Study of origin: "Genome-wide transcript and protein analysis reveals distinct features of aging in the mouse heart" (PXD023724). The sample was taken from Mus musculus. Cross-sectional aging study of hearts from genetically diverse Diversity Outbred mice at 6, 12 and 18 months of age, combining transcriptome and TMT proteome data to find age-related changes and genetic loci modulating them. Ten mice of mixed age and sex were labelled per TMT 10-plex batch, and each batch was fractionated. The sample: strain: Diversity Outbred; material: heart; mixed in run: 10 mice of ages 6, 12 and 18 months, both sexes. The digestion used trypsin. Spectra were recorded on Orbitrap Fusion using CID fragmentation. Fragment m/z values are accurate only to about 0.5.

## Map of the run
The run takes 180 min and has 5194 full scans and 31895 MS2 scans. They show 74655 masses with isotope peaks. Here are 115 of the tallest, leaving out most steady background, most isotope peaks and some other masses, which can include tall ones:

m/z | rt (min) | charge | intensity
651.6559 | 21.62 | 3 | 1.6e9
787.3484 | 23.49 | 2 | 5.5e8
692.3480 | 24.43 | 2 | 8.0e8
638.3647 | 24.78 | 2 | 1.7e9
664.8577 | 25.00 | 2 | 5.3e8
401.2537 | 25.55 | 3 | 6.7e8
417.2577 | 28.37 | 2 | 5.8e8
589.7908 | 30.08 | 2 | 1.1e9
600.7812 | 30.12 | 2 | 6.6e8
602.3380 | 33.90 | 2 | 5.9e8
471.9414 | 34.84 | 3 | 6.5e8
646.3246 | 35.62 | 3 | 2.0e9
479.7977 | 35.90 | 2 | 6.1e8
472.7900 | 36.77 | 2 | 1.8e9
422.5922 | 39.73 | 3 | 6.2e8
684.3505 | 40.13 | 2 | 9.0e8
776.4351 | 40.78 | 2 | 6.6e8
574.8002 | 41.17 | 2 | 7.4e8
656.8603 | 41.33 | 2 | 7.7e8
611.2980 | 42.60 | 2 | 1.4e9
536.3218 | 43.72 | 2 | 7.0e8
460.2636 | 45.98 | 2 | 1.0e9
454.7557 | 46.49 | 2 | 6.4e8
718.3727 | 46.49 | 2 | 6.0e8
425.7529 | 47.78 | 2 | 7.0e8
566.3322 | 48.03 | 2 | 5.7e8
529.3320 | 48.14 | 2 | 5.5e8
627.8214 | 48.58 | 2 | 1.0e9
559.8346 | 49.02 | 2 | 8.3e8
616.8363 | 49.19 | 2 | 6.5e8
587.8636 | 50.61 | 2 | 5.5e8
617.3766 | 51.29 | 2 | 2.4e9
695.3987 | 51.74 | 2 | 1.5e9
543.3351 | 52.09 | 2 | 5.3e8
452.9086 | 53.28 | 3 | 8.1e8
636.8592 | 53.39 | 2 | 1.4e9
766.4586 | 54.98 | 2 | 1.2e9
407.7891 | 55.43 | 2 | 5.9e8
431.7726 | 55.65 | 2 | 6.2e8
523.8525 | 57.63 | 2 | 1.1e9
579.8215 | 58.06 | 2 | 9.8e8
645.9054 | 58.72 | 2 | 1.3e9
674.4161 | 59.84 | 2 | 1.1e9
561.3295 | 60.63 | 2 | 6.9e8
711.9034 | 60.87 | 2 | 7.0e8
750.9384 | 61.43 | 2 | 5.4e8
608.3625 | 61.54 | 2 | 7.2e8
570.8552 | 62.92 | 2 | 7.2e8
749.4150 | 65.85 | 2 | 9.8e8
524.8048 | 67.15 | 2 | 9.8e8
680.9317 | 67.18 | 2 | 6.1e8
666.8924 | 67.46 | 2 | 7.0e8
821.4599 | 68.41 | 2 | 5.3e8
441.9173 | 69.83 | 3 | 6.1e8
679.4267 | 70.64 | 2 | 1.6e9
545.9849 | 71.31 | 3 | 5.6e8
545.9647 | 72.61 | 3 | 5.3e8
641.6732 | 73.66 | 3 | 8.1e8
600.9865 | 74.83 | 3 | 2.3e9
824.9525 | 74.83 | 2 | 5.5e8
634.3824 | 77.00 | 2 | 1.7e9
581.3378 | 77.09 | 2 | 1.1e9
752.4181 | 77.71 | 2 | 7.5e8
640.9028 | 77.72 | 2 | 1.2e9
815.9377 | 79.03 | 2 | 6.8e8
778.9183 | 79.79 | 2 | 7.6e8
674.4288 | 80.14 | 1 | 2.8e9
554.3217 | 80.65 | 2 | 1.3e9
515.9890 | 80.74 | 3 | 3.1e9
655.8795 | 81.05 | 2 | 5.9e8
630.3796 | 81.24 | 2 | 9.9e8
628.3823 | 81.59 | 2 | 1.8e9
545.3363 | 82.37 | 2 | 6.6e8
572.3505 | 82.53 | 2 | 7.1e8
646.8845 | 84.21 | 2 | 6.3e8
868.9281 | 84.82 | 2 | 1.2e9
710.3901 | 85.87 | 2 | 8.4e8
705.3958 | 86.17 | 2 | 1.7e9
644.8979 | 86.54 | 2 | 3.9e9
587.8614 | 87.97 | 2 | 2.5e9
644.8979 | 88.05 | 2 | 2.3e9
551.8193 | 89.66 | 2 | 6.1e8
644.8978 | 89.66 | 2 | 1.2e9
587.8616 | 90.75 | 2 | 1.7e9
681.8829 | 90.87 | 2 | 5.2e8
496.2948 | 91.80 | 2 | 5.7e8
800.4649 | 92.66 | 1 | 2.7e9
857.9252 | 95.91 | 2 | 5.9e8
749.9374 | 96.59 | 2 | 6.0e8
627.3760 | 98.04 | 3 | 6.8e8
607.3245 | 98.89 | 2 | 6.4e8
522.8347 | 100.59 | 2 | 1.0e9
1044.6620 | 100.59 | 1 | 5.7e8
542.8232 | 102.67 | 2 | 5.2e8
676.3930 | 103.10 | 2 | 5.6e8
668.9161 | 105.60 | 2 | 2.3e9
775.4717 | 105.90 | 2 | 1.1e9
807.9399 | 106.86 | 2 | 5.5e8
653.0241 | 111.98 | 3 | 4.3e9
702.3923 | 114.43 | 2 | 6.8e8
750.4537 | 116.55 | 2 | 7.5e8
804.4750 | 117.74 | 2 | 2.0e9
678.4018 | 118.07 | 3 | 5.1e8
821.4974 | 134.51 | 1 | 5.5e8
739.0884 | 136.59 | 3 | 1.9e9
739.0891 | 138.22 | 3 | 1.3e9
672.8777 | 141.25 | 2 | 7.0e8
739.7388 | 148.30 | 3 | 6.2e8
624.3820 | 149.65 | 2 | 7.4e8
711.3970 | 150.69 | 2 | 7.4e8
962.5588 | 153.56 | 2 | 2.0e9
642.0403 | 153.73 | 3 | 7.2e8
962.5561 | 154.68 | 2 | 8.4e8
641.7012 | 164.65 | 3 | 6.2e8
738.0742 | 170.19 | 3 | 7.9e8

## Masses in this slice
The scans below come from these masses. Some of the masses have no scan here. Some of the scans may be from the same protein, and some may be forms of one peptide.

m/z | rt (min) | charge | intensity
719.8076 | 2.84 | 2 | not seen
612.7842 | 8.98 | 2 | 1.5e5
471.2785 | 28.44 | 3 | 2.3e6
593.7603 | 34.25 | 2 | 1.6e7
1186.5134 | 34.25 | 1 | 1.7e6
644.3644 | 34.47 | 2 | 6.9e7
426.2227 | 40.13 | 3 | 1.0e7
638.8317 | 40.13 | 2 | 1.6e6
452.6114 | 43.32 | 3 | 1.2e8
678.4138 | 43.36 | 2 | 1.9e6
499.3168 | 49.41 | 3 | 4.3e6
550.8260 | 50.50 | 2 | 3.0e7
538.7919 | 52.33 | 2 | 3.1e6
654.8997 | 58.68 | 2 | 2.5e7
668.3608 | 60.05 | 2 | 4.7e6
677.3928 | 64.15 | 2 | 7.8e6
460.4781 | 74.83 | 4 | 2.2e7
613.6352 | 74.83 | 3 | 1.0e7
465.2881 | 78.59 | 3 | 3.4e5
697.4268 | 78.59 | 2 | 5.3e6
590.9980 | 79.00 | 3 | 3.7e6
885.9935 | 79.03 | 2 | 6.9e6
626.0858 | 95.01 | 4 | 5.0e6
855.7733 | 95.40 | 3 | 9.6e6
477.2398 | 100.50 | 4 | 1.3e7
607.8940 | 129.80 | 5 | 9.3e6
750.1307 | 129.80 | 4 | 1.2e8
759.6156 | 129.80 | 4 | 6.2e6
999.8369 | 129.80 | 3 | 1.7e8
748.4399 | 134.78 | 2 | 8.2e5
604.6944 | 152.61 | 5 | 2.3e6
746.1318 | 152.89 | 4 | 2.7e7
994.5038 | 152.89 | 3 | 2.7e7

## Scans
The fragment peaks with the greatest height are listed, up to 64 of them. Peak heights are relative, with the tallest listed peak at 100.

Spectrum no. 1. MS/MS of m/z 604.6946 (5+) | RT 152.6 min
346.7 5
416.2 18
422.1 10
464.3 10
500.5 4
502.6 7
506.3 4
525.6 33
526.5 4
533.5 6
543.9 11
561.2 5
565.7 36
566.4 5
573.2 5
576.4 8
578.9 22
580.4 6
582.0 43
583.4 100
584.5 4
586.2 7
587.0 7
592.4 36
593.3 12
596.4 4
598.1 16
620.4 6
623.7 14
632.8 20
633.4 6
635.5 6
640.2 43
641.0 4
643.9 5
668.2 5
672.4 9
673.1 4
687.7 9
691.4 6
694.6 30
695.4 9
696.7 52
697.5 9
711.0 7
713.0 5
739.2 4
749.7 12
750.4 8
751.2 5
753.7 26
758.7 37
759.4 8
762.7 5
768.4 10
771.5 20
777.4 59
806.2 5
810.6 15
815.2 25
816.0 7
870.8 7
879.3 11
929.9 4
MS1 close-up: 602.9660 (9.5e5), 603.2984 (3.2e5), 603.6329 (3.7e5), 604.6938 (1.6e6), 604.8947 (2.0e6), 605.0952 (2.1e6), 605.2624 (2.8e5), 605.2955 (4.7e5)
Interpretation: [TMT6plex]-K[TMT6plex]MESDLTQLQTEVEEAVQEC[Carbamidomethyl]R and a calcium ion in place of two protons (+37.947 Da), position not fixed by the fragments (confidence 0.90)
Source protein: Myosin-6 (Myh6, Q02566)
Fragment matches:
m/z 696.7: b8++
m/z 582.0: b6++
m/z 758.7: y12++
m/z 592.4: y4
m/z 525.6: b5++
m/z 694.6: y11++
m/z 815.2: y13++
m/z 593.3: y4 isotope
m/z 879.3: y14++
m/z 464.3: y3
m/z 691.4: y5
m/z 643.9: y10++

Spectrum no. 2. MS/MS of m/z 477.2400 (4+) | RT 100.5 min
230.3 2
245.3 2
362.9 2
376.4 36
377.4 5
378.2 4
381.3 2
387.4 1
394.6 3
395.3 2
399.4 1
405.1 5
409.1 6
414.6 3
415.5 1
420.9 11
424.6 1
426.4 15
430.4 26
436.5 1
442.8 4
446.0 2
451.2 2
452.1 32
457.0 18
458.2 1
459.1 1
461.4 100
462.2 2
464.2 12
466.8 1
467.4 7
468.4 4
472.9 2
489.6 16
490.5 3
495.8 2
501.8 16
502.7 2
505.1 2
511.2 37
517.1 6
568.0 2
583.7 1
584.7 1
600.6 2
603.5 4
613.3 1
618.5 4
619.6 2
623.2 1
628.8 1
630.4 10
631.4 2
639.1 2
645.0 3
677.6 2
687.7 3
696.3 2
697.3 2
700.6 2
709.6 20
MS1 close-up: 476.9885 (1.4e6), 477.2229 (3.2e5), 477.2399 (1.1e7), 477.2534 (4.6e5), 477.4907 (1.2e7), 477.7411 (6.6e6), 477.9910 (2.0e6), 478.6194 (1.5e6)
Interpretation: [TMT6plex]-AITDAAMM[Oxidation]AEELK[TMT6plex] with a calcium ion in place of two protons (+37.947 Da); the site is not settled (confidence 0.80); or [TMT6plex]-AITDAAM[Oxidation]MAEELK[TMT6plex] plus a calcium ion in place of two protons (+37.947 Da), site not determined (confidence 0.10)
The doubt is over which residue is modified.
Source protein: Myosin-6 (Myh6, Q02566) (or a close relative)
Fragment matches for the first candidate:
m/z 376.4: y1
m/z 452.1: b7++
m/z 709.6: b11++
m/z 489.6: y2
m/z 630.4: b4
m/z 377.4: y1 isotope
m/z 603.5: y8++
m/z 618.5: y3
m/z 490.5: y2 isotope
m/z 631.4: b4 isotope
m/z 245.3: y2++
m/z 696.3: y10++
m/z 568.0: y7++

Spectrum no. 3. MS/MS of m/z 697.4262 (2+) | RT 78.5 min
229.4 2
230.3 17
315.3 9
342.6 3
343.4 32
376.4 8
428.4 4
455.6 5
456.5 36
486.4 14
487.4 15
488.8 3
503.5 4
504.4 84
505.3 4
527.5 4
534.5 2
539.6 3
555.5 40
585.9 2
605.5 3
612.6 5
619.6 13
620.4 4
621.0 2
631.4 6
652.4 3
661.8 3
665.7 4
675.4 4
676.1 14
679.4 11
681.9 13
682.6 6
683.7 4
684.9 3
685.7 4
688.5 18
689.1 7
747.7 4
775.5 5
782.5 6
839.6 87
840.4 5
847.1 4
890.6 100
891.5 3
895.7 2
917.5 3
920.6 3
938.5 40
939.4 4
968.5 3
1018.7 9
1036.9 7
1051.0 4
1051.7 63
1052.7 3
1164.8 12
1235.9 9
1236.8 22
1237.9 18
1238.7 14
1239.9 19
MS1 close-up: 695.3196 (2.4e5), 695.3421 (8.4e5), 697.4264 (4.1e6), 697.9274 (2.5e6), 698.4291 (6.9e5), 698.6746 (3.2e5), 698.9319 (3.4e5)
Interpretation: [TMT6plex]-ILVGYDQK[TMT6plex] (confidence 0.99)
Source protein: Carbonic anhydrase 4 (Ca4, Q64444)
Fragment matches:
m/z 890.6: b6
m/z 839.6: y5
m/z 504.4: y2
m/z 1051.7: y7
m/z 555.5: b3
m/z 938.5: y6
m/z 456.5: b2
m/z 343.4: b1
m/z 688.5: parent-H2O++
m/z 487.4: y2-NH3
m/z 486.4: y2-H2O
m/z 619.6: y3
m/z 1018.7: b7
m/z 315.3: a1
m/z 376.4: y1
m/z 782.5: y4
m/z 775.5: b5
m/z 840.4: y5 isotope
m/z 612.6: b4
m/z 527.5: a3
m/z 505.3: y2 isotope
m/z 428.4: a2
m/z 939.4: y6 isotope
m/z 891.5: b6 isotope
m/z 920.6: y6-H2O
m/z 1052.7: y7 isotope

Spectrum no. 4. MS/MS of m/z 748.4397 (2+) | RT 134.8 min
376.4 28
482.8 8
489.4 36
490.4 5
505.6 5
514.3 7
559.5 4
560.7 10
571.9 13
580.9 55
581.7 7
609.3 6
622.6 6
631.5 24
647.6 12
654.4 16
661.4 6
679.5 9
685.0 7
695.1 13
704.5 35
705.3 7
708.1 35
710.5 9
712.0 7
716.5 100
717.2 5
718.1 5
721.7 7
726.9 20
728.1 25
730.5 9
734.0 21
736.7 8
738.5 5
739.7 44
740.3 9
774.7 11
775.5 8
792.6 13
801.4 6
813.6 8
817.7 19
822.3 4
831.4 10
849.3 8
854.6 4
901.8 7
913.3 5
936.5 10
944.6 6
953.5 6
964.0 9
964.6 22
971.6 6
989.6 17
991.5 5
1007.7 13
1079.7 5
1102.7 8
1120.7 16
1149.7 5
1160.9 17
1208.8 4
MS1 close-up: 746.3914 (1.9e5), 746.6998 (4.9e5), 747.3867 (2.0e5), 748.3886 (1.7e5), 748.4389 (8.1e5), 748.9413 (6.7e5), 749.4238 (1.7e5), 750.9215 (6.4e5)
Interpretation: SFTPVFLGSALK[TMT6plex] (confidence 0.99)
Source protein: Elongation factor G, mitochondrial (Gfm1, Q8K0D5)
Fragment matches:
m/z 580.9: y9++
m/z 739.7: parent-H2O++
m/z 489.4: y2
m/z 704.5: y5
m/z 376.4: y1
m/z 631.5: y10++
m/z 964.6: y7
m/z 817.7: y6
m/z 1160.9: y9
m/z 989.6: b10-H2O
m/z 1120.7: b11
m/z 1007.7: b10
m/z 792.6: b7
m/z 647.6: y4
m/z 560.7: y3
m/z 936.5: b9
m/z 679.5: b6
m/z 482.8: y7++
m/z 1102.7: b11-H2O
m/z 514.3: b5-H2O
m/z 661.4: b6-H2O
m/z 490.4: y2 isotope

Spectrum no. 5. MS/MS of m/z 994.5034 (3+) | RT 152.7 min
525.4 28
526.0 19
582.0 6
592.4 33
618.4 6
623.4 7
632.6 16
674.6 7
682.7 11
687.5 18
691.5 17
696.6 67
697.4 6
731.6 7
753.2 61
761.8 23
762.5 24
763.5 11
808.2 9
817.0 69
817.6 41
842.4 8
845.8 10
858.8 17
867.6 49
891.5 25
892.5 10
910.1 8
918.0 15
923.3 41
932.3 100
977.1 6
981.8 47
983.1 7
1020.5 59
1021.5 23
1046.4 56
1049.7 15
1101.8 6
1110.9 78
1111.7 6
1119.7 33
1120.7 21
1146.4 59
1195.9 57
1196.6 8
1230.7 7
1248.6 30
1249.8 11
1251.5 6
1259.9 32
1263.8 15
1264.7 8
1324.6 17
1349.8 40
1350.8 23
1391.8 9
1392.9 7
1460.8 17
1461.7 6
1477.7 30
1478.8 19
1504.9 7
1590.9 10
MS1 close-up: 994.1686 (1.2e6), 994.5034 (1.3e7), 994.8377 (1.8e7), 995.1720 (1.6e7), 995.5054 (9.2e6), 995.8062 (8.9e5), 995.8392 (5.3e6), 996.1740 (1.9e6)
Relative to scan 1, the neutral mass is about 37.95 Da lighter. Recurring here: scan 1's b5++, b6++, b8++, y4 and y5.
Interpretation: [TMT6plex]-K[TMT6plex]MESDLTQLQTEVEEAVQEC[Carbamidomethyl]R (confidence 0.99)
Source protein: Myosin-6 (Myh6, Q02566)
Fragment matches:
m/z 932.3: b12++
m/z 1110.9: b15++
m/z 817.0: b10++
m/z 696.6: b8++
m/z 753.2: b9++
m/z 1146.4: b16++
m/z 1020.5: y8
m/z 1195.9: b17++
m/z 1046.4: b14++
m/z 867.6: b11++
m/z 981.8: b13++
m/z 923.3: b12-H2O++
m/z 1349.8: y11
m/z 1119.7: y9
m/z 592.4: y4
m/z 1259.9: b18++
m/z 1248.6: y10
m/z 1477.7: y12
m/z 525.4: b5++
m/z 891.5: y7
m/z 762.5: y6
m/z 1350.8: y11 isotope
m/z 1021.5: y8 isotope
m/z 1120.7: y9 isotope
m/z 1478.8: y12 isotope
m/z 1324.6: b19++
m/z 691.5: y5
m/z 858.8: b11-H2O++
m/z 1460.8: y12-NH3
m/z 632.6: b7++
m/z 1263.8: b7
m/z 1049.7: b5
m/z 763.5: y6 isotope
m/z 1590.9: y13
m/z 892.5: y7 isotope
m/z 1391.8: b8
m/z 808.2: b10-H2O++
m/z 1264.7: b7 isotope
m/z 1392.9: b8 isotope
m/z 1504.9: b9
m/z 1230.7: y10-H2O
m/z 582.0: b6++
m/z 1461.7: y12-NH3 isotope

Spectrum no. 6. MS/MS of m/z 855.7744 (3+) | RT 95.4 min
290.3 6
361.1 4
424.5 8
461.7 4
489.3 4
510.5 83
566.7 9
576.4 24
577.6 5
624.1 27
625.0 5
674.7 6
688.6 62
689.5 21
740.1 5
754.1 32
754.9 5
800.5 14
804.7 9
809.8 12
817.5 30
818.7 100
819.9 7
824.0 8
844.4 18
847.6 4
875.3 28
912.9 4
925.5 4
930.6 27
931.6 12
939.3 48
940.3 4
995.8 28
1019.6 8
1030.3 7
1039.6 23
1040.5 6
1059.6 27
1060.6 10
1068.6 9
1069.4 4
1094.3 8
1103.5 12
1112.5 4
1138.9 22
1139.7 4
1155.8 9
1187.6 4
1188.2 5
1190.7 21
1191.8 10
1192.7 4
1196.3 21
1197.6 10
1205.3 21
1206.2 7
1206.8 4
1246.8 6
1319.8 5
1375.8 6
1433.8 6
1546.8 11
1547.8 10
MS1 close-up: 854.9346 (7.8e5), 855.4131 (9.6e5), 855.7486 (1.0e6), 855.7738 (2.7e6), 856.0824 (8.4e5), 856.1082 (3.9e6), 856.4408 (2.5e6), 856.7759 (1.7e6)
Interpretation: [TMT6plex]-K[TMT6plex]MEGDLNEMEIQLSQAN[Deamidated]R (confidence 0.90); or [TMT6plex]-K[TMT6plex]MEGDLNEMEIQLSQ[Deamidated]ANR (confidence 0.10)
The doubt is over which residue is modified.
Source protein: Myosin-6 (Myh6, Q02566)
Fragment matches for the first candidate:
m/z 818.7: b10++
m/z 510.5: b5++
m/z 688.6: b8++
m/z 939.3: b12++
m/z 754.1: b9++
m/z 817.5: y7
m/z 875.3: b11++
m/z 995.8: b13++
m/z 624.1: b7++
m/z 1059.6: y9
m/z 930.6: y8
m/z 576.4: y5
m/z 1138.9: b16++
m/z 689.5: y6
m/z 1190.7: y10
m/z 1196.3: b17++
m/z 800.5: y7-NH3
m/z 1103.5: b15++
m/z 931.6: y8 isotope
m/z 1546.8: y13
m/z 1191.8: y10 isotope
m/z 1060.6: y9 isotope
m/z 1547.8: y13 isotope
m/z 1019.6: b5
m/z 1094.3: b15-H2O++
m/z 424.5: b3++
m/z 1246.8: b7
m/z 1375.8: b8
m/z 290.3: y2
m/z 1433.8: y12
m/z 577.6: y5 isotope
m/z 1319.8: y11
m/z 489.3: y4
m/z 847.6: b3
m/z 361.1: y3

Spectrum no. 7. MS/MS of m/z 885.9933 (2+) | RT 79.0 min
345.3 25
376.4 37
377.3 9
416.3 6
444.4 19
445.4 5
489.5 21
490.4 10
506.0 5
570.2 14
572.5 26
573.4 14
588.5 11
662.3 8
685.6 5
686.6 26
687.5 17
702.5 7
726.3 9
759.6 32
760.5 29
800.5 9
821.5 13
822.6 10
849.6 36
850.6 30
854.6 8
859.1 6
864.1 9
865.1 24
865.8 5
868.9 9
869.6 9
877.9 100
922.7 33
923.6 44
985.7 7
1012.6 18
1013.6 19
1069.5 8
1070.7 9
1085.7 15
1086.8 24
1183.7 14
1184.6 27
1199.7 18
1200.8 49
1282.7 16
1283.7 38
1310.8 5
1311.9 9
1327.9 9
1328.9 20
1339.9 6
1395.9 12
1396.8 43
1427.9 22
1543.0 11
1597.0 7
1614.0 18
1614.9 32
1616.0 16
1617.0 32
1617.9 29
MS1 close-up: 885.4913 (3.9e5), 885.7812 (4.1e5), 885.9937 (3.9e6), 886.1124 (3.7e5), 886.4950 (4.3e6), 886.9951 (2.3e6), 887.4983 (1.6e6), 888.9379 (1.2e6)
Interpretation: [TMT6plex]-DVQNYYGNVLK[TMT6plex] (confidence 0.99)
Source protein: Arsenite methyltransferase (As3mt, Q91WU5)
Fragment matches:
m/z 877.9: parent-NH3++
m/z 376.4: y1
m/z 849.6: b5
m/z 922.7: y6
m/z 759.6: y5
m/z 572.5: b3
m/z 686.6: b4
m/z 345.3: b1
m/z 489.5: y2
m/z 444.4: b2
m/z 1199.7: y8
m/z 1012.6: b6
m/z 1282.7: b9
m/z 1085.7: y7
m/z 1183.7: b8
m/z 1395.9: b10
m/z 588.5: y3
m/z 377.3: y1 isotope
m/z 1327.9: y9
m/z 1069.5: b7
m/z 702.5: y4
m/z 416.3: a2
m/z 685.6: y4-NH3
m/z 1310.8: y9-NH3
m/z 445.4: b2 isotope

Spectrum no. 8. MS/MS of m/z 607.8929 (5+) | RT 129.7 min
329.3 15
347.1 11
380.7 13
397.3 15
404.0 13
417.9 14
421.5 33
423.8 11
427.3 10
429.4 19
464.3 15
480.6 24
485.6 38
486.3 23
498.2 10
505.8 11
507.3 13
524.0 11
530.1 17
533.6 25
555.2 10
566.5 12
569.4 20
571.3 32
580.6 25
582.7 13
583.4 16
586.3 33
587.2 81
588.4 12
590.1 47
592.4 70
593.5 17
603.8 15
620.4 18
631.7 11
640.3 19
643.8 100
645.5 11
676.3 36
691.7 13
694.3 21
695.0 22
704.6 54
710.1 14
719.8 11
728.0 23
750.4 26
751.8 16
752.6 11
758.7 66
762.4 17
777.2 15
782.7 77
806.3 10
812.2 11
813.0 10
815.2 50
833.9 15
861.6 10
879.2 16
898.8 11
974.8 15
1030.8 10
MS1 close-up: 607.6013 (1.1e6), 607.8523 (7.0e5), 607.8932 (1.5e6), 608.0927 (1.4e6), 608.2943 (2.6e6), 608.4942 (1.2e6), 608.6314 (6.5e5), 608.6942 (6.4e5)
Relative to scan 1, this peptide measures about 15.99 Da heavier. Shared peaks include scan 1's y3, y4, y10++, y11++, y12++ and y13++. Moved by the same mass, divided by the ion's charge: that scan's b5++ to 533.6, b6++ to 590.1, b8++ to 704.6.
Interpretation: [TMT6plex]-K[TMT6plex]M[Oxidation]ESDLTQLQTEVEEAVQEC[Carbamidomethyl]R with a calcium ion in place of two protons (+37.947 Da) (unlocalised) (confidence 0.90)
Source protein: Myosin-6 (Myh6, Q02566)
Fragment matches:
m/z 643.8: y10++
m/z 587.2: b1
m/z 592.4: y4
m/z 758.7: y12++
m/z 704.6: b8++
m/z 815.2: y13++
m/z 590.1: b6++
m/z 533.6: b5++
m/z 694.3: y11++
m/z 762.4: y6
m/z 593.5: y4 isotope
m/z 464.3: y3

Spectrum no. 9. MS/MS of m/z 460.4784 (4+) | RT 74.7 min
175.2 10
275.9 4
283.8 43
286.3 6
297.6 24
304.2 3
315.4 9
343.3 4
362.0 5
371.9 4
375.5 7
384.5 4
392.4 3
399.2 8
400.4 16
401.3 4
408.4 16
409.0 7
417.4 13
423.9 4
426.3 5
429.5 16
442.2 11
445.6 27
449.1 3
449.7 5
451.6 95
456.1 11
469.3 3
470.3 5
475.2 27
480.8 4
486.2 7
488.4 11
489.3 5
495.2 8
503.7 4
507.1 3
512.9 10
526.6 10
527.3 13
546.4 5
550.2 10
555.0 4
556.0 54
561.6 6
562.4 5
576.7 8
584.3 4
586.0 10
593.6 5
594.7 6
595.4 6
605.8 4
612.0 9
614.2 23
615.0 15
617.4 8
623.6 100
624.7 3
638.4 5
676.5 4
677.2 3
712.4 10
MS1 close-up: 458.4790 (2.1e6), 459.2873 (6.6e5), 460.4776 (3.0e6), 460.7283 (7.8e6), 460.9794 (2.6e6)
Interpretation: [TMT6plex]-IGGHGAEYVAEALER plus a calcium ion in place of two protons (+37.947 Da), site not determined (confidence 0.90)
Source protein: a variant or close relative of Hemoglobin subunit alpha (Hba, P01942)
Fragment matches:
m/z 623.6: y11++
m/z 445.6: b7++
m/z 429.5: a3
m/z 400.4: b2
m/z 417.4: y3
m/z 488.4: y4
m/z 175.2: y1
m/z 612.0: b10++
m/z 315.4: a1
m/z 617.4: y5
m/z 576.7: b9++
m/z 286.3: y2-H2O
m/z 401.3: b2 isotope
m/z 343.3: b1
m/z 304.2: y2

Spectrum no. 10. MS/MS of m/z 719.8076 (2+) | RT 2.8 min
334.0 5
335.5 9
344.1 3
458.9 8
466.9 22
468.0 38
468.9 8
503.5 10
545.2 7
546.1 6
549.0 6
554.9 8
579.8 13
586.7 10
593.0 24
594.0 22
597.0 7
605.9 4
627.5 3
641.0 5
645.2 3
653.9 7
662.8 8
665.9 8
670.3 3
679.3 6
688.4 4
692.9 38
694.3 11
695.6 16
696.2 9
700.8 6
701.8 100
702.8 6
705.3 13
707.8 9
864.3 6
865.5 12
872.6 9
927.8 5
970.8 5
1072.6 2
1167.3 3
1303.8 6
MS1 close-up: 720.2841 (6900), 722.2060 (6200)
Interpretation: not identified

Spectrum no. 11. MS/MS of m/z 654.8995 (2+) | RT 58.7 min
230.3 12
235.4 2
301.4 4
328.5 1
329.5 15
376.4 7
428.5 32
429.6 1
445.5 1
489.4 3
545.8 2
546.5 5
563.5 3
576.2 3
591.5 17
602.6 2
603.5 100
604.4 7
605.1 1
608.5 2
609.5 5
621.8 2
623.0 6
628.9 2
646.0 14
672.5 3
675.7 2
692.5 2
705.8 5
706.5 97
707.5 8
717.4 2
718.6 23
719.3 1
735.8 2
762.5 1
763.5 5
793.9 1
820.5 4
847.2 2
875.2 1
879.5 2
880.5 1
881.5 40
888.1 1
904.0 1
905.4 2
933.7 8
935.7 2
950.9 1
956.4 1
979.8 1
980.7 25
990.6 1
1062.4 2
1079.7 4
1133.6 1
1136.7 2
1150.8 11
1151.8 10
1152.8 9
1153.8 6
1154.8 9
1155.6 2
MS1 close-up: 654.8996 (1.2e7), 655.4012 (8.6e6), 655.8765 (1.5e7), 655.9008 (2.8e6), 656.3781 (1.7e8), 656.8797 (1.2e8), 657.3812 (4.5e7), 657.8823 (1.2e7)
Interpretation: [TMT6plex]-VVYN[Deamidated]GGIK[TMT6plex] (confidence 0.99)
Source protein: Arsenite methyltransferase (As3mt, Q91WU5)
Fragment matches:
m/z 603.5: y4
m/z 706.5: b4
m/z 881.5: y6
m/z 428.5: b2
m/z 980.7: y7
m/z 718.6: y5
m/z 591.5: b3
m/z 329.5: b1
m/z 646.0: parent-H2O++
m/z 707.5: b4 isotope
m/z 933.7: b7
m/z 376.4: y1
m/z 604.4: y4 isotope
m/z 546.5: y3
m/z 763.5: b5
m/z 301.4: a1
m/z 820.5: b6
m/z 489.4: y2
m/z 563.5: a3
m/z 429.6: b2 isotope

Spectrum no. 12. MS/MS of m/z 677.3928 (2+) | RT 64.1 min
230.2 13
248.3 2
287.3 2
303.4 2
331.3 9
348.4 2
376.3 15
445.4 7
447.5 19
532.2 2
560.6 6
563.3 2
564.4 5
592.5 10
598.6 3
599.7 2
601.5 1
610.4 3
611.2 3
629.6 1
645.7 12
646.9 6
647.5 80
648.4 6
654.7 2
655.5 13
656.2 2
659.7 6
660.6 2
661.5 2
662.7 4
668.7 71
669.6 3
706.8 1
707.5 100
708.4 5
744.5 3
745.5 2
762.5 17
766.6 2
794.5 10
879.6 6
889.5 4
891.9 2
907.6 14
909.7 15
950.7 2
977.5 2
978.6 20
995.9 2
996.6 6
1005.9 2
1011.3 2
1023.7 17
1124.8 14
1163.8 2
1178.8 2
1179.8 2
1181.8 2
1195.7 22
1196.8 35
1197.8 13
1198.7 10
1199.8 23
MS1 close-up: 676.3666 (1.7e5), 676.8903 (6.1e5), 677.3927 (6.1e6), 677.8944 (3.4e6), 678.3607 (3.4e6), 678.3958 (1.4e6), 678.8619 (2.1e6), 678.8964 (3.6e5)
Interpretation: [TMT6plex]-TNFN[Deamidated]SLAK[TMT6plex] (confidence 0.99)
Source protein: sn-1-specific diacylglycerol lipase ABHD11 (Abhd11, Q8K4F5)
Fragment matches:
m/z 707.5: b4
m/z 647.5: y4
m/z 668.7: parent-H2O++
m/z 978.6: b7
m/z 447.5: y2
m/z 1023.7: y7
m/z 762.5: y5
m/z 376.3: y1
m/z 909.7: y6
m/z 907.6: b6
m/z 794.5: b5
m/z 592.5: b3
m/z 331.3: b1
m/z 445.4: b2
m/z 879.6: a6
m/z 560.6: y3
m/z 648.4: y4 isotope
m/z 564.4: a3
m/z 708.4: b4 isotope
m/z 889.5: b6-H2O
m/z 744.5: y5-H2O
m/z 303.4: a1
m/z 766.6: a5

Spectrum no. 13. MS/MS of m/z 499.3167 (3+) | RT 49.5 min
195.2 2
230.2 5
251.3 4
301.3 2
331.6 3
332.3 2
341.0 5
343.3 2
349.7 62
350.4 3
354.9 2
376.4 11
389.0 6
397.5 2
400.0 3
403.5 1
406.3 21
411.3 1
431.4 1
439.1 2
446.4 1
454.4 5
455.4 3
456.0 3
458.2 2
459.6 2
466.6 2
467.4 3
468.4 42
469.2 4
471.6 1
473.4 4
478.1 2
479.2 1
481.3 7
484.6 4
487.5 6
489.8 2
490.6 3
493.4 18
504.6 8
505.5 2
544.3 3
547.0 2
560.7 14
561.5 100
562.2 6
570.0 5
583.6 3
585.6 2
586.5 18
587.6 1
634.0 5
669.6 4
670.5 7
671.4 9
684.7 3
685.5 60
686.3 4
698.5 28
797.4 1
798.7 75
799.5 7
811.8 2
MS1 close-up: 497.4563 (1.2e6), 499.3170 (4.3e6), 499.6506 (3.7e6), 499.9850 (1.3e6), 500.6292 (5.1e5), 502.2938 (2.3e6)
Interpretation: [TMT6plex]-TAALVLHGQK[TMT6plex] (confidence 0.99)
Source protein: Protein FAM114A2 (Fam114a2, Q8VE88)
Fragment matches:
m/z 561.5: y3
m/z 798.7: b6
m/z 349.7: y4++
m/z 685.5: b5
m/z 468.4: b7++
m/z 698.5: y4
m/z 406.3: y5++
m/z 586.5: b4
m/z 493.4: parent-H2O+++
m/z 560.7: b9++
m/z 376.4: y1
m/z 504.6: y2
m/z 799.5: b6 isotope
m/z 473.4: b3
m/z 456.0: y6++
m/z 400.0: b6++
m/z 583.6: y9++
m/z 505.5: y2 isotope
m/z 343.3: b5++
m/z 587.6: b4 isotope

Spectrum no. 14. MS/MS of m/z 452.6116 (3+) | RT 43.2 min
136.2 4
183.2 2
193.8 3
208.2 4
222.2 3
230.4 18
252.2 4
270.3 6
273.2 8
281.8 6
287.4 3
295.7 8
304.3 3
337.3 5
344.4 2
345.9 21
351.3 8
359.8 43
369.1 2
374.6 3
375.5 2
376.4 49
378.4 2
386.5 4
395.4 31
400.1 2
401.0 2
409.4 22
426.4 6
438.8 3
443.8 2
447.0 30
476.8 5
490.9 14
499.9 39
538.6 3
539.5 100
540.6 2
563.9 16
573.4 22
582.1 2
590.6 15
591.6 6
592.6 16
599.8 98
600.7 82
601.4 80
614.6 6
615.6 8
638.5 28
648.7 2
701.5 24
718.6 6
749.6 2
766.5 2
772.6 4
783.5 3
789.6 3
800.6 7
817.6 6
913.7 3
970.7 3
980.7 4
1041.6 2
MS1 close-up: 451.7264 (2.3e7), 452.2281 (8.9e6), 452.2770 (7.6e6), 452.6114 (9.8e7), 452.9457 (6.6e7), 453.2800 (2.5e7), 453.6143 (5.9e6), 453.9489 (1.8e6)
Interpretation: [TMT6plex]-RGFQVYK[TMT6plex] (confidence 0.99)
Source protein: Cytochrome c1, heme protein, mitochondrial (Cyc1, Q9D0M3)
Fragment matches:
m/z 539.5: y2
m/z 376.4: y1
m/z 359.8: b4++
m/z 447.0: parent-H2O+++
m/z 638.5: y3
m/z 701.5: b4-NH3
m/z 409.4: b5++
m/z 573.4: b3-NH3
m/z 590.6: b3
m/z 490.9: b6++
m/z 295.7: b3++
m/z 800.6: b5-NH3
m/z 591.6: b3 isotope
m/z 270.3: y2++
m/z 718.6: b4
m/z 817.6: b5
m/z 426.4: b2-NH3
m/z 136.2: Y immonium
m/z 980.7: b6
m/z 386.5: b1
m/z 193.8: b1++
m/z 222.2: b2++
m/z 913.7: y5
m/z 970.7: y6
m/z 749.6: y4-NH3
m/z 766.5: y4
m/z 540.6: y2 isotope

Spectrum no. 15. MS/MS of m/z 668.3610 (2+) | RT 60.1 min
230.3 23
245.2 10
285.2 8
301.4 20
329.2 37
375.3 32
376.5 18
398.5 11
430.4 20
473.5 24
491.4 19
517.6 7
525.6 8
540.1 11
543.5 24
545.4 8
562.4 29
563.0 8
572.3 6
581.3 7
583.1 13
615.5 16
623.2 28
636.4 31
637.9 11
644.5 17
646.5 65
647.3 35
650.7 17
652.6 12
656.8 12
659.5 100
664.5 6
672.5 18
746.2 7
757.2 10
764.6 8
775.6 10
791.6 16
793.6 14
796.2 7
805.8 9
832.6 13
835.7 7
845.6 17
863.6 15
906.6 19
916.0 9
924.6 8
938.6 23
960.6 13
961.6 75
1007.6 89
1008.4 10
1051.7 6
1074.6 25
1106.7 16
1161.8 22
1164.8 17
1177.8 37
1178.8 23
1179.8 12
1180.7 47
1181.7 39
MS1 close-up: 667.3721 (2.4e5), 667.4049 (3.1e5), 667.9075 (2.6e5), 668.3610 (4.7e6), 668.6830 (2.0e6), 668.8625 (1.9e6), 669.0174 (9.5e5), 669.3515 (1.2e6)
Interpretation: [TMT6plex]-VTLEC[Carbamidomethyl]ELSR (confidence 0.90)
Fragment matches:
m/z 659.5: parent-H2O++
m/z 1007.6: y8
m/z 961.6: b6
m/z 329.2: b1
m/z 375.3: y3
m/z 1074.6: b7
m/z 543.5: b3
m/z 1161.8: b8
m/z 430.4: b2
m/z 301.4: a1
m/z 906.6: y7
m/z 672.5: b4
m/z 644.5: a4
m/z 793.6: y6
m/z 832.6: b5
m/z 664.5: y5

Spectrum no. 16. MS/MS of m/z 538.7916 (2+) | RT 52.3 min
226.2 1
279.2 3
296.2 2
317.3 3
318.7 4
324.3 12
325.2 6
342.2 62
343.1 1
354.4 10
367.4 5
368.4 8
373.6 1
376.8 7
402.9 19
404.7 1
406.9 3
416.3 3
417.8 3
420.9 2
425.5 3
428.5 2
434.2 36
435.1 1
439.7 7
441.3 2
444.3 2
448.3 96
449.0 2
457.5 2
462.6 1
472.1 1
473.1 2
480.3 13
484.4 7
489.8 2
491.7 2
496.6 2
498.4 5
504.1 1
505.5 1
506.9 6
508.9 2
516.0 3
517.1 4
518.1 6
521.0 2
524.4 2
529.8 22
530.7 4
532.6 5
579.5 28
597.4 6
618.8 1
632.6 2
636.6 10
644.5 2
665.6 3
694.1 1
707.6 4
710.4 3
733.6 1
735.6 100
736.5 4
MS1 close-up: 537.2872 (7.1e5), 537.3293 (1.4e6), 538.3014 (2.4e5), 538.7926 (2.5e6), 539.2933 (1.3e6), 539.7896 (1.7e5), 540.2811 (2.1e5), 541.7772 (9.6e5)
Interpretation: [TMT6plex]-HLVGVC[Carbamidomethyl]Y (confidence 0.99)
Source protein: Cytochrome c1, heme protein, mitochondrial (Cyc1, Q9D0M3)
Fragment matches:
m/z 735.6: b5
m/z 448.3: b6++
m/z 342.2: y2
m/z 579.5: b3
m/z 529.8: parent-H2O++
m/z 480.3: b2 or y4-H2O
m/z 324.3: y2-H2O
m/z 636.6: b4
m/z 597.4: y5
m/z 367.4: b1
m/z 498.4: y4
m/z 707.6: a5
m/z 736.5: b5 isotope
m/z 710.4: y6
m/z 441.3: y3

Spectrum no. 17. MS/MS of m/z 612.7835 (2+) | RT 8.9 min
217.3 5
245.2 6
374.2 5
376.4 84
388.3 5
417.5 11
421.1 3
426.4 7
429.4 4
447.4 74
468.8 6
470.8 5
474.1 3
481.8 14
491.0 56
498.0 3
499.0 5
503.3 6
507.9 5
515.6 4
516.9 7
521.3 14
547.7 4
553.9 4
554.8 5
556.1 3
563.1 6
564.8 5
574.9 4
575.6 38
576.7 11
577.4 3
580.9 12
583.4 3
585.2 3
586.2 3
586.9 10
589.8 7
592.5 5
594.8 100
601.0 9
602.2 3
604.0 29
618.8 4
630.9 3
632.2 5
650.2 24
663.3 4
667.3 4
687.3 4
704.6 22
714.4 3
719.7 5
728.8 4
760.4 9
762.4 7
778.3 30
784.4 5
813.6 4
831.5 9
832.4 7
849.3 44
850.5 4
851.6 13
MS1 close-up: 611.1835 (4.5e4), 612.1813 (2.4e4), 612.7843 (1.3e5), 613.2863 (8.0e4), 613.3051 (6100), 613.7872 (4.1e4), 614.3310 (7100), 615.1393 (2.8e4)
Interpretation: DEEM[Oxidation]EQAK[TMT6plex] (confidence 0.99)
Source protein: Myosin-6 (Myh6, Q02566) (or a close relative)
Fragment matches:
m/z 376.4: y1
m/z 447.4: y2
m/z 491.0: y6++
m/z 849.3: b7
m/z 575.6: y3
m/z 778.3: b6
m/z 604.0: parent-H2O++
m/z 650.2: b5
m/z 704.6: y4
m/z 521.3: b4
m/z 481.8: y6-H2O++
m/z 851.6: y5
m/z 417.5: y5-H2O++
m/z 576.7: y3 isotope
m/z 760.4: b6-H2O
m/z 831.5: b7-H2O
m/z 245.2: b2
m/z 503.3: b4-H2O
m/z 217.3: a2
m/z 374.2: b3
m/z 850.5: b7 isotope
m/z 429.4: y2-H2O

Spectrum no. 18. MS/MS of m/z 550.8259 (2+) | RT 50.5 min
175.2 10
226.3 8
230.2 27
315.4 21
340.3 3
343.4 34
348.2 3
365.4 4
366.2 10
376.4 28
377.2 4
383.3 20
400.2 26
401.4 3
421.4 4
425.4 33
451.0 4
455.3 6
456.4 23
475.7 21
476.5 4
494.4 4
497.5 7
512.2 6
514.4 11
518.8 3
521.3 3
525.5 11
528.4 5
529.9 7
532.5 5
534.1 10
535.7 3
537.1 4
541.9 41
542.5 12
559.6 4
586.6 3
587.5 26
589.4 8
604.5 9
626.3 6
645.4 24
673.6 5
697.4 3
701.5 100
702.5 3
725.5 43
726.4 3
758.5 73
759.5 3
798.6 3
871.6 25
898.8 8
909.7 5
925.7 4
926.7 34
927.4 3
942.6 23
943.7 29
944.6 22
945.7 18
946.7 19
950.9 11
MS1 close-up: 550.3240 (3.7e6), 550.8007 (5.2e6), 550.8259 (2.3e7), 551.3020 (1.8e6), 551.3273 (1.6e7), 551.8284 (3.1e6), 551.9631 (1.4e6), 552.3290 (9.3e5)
Interpretation: [TMT6plex]-ILMNPQR (confidence 0.99)
Source protein: Elongation factor G, mitochondrial (Gfm1, Q8K0D5)
Fragment matches:
m/z 701.5: b4
m/z 758.5: y6
m/z 541.9: parent-H2O++
m/z 343.4: b1
m/z 926.7: b6
m/z 400.2: y3
m/z 587.5: b3
m/z 645.4: y5
m/z 456.4: b2
m/z 315.4: a1
m/z 383.3: y3-NH3
m/z 514.4: y4
m/z 175.2: y1
m/z 559.6: a3
m/z 759.5: y6 isotope
m/z 702.5: b4 isotope
m/z 798.6: b5
m/z 401.4: y3 isotope

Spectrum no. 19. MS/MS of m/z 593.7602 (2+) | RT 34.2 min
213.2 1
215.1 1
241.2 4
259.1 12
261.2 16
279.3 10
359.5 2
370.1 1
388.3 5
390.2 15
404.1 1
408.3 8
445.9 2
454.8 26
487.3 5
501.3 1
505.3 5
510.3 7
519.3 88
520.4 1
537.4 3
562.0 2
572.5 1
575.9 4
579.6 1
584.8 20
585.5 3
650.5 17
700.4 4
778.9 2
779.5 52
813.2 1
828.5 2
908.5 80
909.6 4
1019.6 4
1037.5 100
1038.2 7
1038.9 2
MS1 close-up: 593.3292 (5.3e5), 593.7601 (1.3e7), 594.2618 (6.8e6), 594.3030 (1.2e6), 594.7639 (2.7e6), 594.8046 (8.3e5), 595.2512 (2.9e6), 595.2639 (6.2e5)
Interpretation: [TMT6plex]-EQYEEEM (confidence 0.99)
Source protein: Myosin-6 (Myh6, Q02566)
Fragment matches:
m/z 1037.5: b6
m/z 908.5: b5
m/z 779.5: b4
m/z 584.8: parent-H2O++
m/z 650.5: b3
m/z 261.2: y2-H2O
m/z 390.2: y3-H2O
m/z 279.3: y2
m/z 408.3: y3
m/z 487.3: b2
m/z 909.6: b5 isotope
m/z 1019.6: b6-H2O
m/z 700.4: y5
m/z 537.4: y4

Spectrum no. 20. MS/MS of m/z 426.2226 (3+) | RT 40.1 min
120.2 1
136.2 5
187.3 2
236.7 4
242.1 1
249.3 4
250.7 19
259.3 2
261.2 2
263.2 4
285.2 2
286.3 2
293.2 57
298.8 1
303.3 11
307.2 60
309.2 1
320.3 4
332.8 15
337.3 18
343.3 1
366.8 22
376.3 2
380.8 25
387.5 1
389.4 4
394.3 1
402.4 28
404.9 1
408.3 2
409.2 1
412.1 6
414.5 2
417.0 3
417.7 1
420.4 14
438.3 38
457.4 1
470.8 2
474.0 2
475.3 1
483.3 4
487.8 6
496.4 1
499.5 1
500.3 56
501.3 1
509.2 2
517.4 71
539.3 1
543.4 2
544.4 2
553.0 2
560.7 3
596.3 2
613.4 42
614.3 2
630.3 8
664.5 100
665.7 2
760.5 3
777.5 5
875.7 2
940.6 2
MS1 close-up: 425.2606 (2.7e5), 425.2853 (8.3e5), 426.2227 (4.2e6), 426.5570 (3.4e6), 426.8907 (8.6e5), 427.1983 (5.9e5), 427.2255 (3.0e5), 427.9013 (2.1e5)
Interpretation: [TMT6plex]-ETGM[Oxidation]ISTHR (confidence 0.95)
Source protein: FERM and PDZ domain-containing protein 2 (Frmpd2, A0A140LI67)
Fragment matches:
m/z 664.5: b4
m/z 517.4: b3
m/z 307.2: y5++ or y8+++
m/z 500.3: y4
m/z 613.4: y5
m/z 380.8: y6++
m/z 250.7: y4++
m/z 332.8: b4++
m/z 420.4: parent-H2O+++
m/z 777.5: b5
m/z 389.4: b5++
m/z 760.5: y6
m/z 614.3: y5 isotope
m/z 665.7: b4 isotope
m/z 501.3: y4 isotope

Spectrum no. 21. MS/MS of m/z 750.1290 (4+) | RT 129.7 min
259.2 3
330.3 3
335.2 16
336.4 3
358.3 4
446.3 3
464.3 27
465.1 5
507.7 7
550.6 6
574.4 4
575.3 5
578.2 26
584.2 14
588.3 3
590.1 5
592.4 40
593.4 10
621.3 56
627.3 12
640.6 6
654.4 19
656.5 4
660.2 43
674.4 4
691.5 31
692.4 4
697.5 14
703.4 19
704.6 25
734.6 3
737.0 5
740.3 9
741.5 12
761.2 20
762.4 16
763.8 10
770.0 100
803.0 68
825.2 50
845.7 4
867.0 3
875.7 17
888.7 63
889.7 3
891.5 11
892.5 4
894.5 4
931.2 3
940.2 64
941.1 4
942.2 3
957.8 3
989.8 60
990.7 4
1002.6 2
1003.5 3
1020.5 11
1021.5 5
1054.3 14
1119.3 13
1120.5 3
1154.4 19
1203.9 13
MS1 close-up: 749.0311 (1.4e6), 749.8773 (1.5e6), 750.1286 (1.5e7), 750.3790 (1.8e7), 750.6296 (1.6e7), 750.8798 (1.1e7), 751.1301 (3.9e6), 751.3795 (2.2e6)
Relative to scan 5, the neutral mass is about 16.00 Da heavier. Shared peaks include scan 5's y4, y5, y6, y7 and y8. Moved by the same mass, divided by the ion's charge: that scan's b6++ to 590.1, b8++ to 704.6, b9++ to 761.2, b10++ to 825.2, b11++ to 875.7.
Interpretation: [TMT6plex]-K[TMT6plex]M[Oxidation]ESDLTQLQTEVEEAVQEC[Carbamidomethyl]R (confidence 0.99)
Source protein: Myosin-6 (Myh6, Q02566)
Fragment matches:
m/z 940.2: b12++
m/z 989.8: b13++
m/z 825.2: b10++
m/z 592.4: y4
m/z 691.5: y5
m/z 464.3: y3
m/z 704.6: b8++
m/z 761.2: b9++
m/z 1154.4: b16++
m/z 875.7: b11++
m/z 762.4: y6
m/z 335.2: y2
m/z 1054.3: b14++
m/z 1203.9: b17++
m/z 1020.5: y8
m/z 891.5: y7
m/z 593.4: y4 isotope
m/z 1021.5: y8 isotope
m/z 575.3: y4-NH3
m/z 465.1: y3 isotope
m/z 590.1: b6++
m/z 892.5: y7 isotope
m/z 692.4: y5 isotope
m/z 674.4: y5-NH3
m/z 574.4: y4-H2O
m/z 1003.5: y8-NH3
m/z 734.6: b2
m/z 1002.6: y8-H2O

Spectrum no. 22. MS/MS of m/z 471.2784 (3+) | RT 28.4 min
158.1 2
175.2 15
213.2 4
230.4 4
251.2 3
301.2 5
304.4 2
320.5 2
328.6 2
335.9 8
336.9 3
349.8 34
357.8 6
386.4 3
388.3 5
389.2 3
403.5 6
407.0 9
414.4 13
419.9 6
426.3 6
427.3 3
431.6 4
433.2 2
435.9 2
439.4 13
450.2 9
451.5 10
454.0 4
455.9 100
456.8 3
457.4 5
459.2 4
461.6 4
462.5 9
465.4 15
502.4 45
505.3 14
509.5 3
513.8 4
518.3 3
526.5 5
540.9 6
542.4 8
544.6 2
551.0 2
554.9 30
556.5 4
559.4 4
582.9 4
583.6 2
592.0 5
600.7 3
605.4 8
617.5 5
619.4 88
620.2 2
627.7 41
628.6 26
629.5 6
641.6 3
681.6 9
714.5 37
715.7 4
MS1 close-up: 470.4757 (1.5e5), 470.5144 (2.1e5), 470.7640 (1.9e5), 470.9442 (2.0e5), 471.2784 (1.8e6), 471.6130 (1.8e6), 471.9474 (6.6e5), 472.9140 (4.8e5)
Interpretation: [TMT6plex]-ALQRPDVVER (confidence 0.99)
Source protein: sn-1-specific diacylglycerol lipase ABHD11 (Abhd11, Q8K4F5)
Fragment matches:
m/z 455.9: b6++
m/z 619.4: b9++
m/z 502.4: y4
m/z 714.5: y6
m/z 349.8: b4++
m/z 554.9: b8++
m/z 175.2: y1
m/z 465.4: parent-H2O+++
m/z 505.3: b7++
m/z 414.4: b2
m/z 681.6: b4-NH3
m/z 542.4: b3
m/z 357.8: y6++
m/z 617.5: y5
m/z 715.7: y6 isotope
m/z 556.5: y9++

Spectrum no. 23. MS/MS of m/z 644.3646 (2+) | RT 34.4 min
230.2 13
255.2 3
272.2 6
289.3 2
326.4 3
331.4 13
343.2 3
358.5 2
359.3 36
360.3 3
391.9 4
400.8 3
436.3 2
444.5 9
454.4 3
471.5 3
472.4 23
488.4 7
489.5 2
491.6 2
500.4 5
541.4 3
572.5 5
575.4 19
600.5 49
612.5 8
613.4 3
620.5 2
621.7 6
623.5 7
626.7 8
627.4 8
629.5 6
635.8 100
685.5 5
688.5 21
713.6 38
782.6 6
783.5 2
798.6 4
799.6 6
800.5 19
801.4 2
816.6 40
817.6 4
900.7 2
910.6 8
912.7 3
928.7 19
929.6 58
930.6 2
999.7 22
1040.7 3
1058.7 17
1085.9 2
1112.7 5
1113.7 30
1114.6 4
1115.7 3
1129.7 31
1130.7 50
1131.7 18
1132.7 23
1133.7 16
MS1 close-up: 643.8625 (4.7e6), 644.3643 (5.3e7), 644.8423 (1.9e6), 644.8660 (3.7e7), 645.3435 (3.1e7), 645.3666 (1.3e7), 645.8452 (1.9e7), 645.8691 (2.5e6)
Interpretation: [TMT6plex]-EIQLSQANR (confidence 0.99)
Source protein: Myosin-6 (Myh6, Q02566)
Fragment matches:
m/z 635.8: parent-H2O++
m/z 929.6: y8
m/z 600.5: b3
m/z 816.6: y7
m/z 713.6: b4
m/z 359.3: b1
m/z 1113.7: b8
m/z 472.4: b2
m/z 999.7: b7
m/z 688.5: y6
m/z 800.5: b5
m/z 928.7: b6
m/z 575.4: y5
m/z 331.4: a1
m/z 444.5: a2
m/z 910.6: b6-H2O
m/z 488.4: y4
m/z 799.6: y7-NH3
m/z 782.6: b5-H2O
m/z 272.2: y2-NH3
m/z 572.5: a3
m/z 685.5: a4
m/z 798.6: y7-H2O
m/z 817.6: y7 isotope
m/z 1114.6: b8 isotope
m/z 343.2: y3-NH3
m/z 360.3: y3
m/z 912.7: y8-NH3
m/z 454.4: b2-H2O
m/z 489.5: y4 isotope
m/z 930.6: y8 isotope
m/z 801.4: b5 isotope
m/z 289.3: y2

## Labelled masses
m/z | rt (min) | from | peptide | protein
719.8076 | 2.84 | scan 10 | unknown | -
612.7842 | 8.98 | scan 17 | DEEM[Oxidation]EQAK[TMT6plex] | Myh6 (or a close relative)
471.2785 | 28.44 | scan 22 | [TMT6plex]-ALQRPDVVER | Abhd11
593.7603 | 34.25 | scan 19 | [TMT6plex]-EQYEEEM | Myh6
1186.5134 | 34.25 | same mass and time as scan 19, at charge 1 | [TMT6plex]-EQYEEEM | Myh6
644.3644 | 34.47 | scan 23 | [TMT6plex]-EIQLSQANR | Myh6
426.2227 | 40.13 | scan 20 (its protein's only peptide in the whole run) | [TMT6plex]-ETGM[Oxidation]ISTHR | Frmpd2 (rests on one peptide)
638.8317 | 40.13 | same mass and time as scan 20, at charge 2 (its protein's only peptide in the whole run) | [TMT6plex]-ETGM[Oxidation]ISTHR | Frmpd2 (rests on one peptide)
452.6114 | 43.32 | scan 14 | [TMT6plex]-RGFQVYK[TMT6plex] | Cyc1
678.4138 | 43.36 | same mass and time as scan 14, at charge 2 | [TMT6plex]-RGFQVYK[TMT6plex] | Cyc1
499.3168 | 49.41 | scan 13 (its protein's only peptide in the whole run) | [TMT6plex]-TAALVLHGQK[TMT6plex] | Fam114a2 (rests on one peptide)
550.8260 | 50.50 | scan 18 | [TMT6plex]-ILMNPQR | Gfm1
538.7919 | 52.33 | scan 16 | [TMT6plex]-HLVGVC[Carbamidomethyl]Y | Cyc1
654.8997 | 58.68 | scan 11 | [TMT6plex]-VVYN[Deamidated]GGIK[TMT6plex] | As3mt
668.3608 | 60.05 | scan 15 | [TMT6plex]-VTLEC[Carbamidomethyl]ELSR | -
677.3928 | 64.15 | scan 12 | [TMT6plex]-TNFN[Deamidated]SLAK[TMT6plex] | Abhd11
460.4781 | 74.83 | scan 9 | [TMT6plex]-IGGHGAEYVAEALER with a calcium ion in place of two protons (+37.947 Da); the site is not settled | a variant or close relative of Hba
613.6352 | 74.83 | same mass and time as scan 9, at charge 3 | [TMT6plex]-IGGHGAEYVAEALER plus a calcium ion in place of two protons (+37.947 Da), site not determined | a variant or close relative of Hba
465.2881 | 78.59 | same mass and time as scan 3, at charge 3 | [TMT6plex]-ILVGYDQK[TMT6plex] | Ca4
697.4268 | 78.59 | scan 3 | [TMT6plex]-ILVGYDQK[TMT6plex] | Ca4
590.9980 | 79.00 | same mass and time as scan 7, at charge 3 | [TMT6plex]-DVQNYYGNVLK[TMT6plex] | As3mt
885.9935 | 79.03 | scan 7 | [TMT6plex]-DVQNYYGNVLK[TMT6plex] | As3mt
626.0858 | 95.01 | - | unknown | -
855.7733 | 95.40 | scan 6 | [TMT6plex]-K[TMT6plex]MEGDLNEMEIQLSQAN[Deamidated]R (site uncertain) | Myh6
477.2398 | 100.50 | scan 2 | [TMT6plex]-AITDAAMM[Oxidation]AEELK[TMT6plex] + a calcium ion in place of two protons (+37.947 Da) (site open) (site uncertain) | Myh6 (or a close relative)
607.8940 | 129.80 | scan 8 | [TMT6plex]-K[TMT6plex]M[Oxidation]ESDLTQLQTEVEEAVQEC[Carbamidomethyl]R, carrying a calcium ion in place of two protons (+37.947 Da) at an undetermined site | Myh6
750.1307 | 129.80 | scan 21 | [TMT6plex]-K[TMT6plex]M[Oxidation]ESDLTQLQTEVEEAVQEC[Carbamidomethyl]R | Myh6
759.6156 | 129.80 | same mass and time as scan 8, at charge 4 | [TMT6plex]-K[TMT6plex]M[Oxidation]ESDLTQLQTEVEEAVQEC[Carbamidomethyl]R with a calcium ion in place of two protons (+37.947 Da) (unlocalised) | Myh6
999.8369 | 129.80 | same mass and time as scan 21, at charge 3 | [TMT6plex]-K[TMT6plex]M[Oxidation]ESDLTQLQTEVEEAVQEC[Carbamidomethyl]R | Myh6
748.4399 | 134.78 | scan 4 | SFTPVFLGSALK[TMT6plex] | Gfm1
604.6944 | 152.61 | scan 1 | [TMT6plex]-K[TMT6plex]MESDLTQLQTEVEEAVQEC[Carbamidomethyl]R, carrying a calcium ion in place of two protons (+37.947 Da) at an undetermined site | Myh6
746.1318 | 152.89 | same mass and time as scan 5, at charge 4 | [TMT6plex]-K[TMT6plex]MESDLTQLQTEVEEAVQEC[Carbamidomethyl]R | Myh6
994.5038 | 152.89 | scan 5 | [TMT6plex]-K[TMT6plex]MESDLTQLQTEVEEAVQEC[Carbamidomethyl]R | Myh6

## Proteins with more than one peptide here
- Scans 1, 2, 5, 6, 8, 17, 19, 21 and 23: 6 peptides of Myosin-6 (Myh6, Q02566). These scans cover residues 1347-1353, 1582-1589, 1619-1636, 1731-1751 and 1760-1772 of its 1938 residues. 2 of the peptides could also come from a close relative.
- Scans 4 and 18: 2 peptides of Elongation factor G, mitochondrial (Gfm1, Q8K0D5). These scans cover residues 292-303 and 341-347 of its 751 residues.
- Scans 7 and 11: 2 peptides of Arsenite methyltransferase (As3mt, Q91WU5). These scans cover residues 13-23 and 274-281 of its 376 residues.
- Scans 12 and 22: 2 peptides of sn-1-specific diacylglycerol lipase ABHD11 (Abhd11, Q8K4F5). These scans cover residues 72-79 and 143-152 of its 307 residues.
- Scans 14 and 16: 2 peptides of Cytochrome c1, heme protein, mitochondrial (Cyc1, Q9D0M3). These scans cover residues 112-118 and 134-140 of its 325 residues.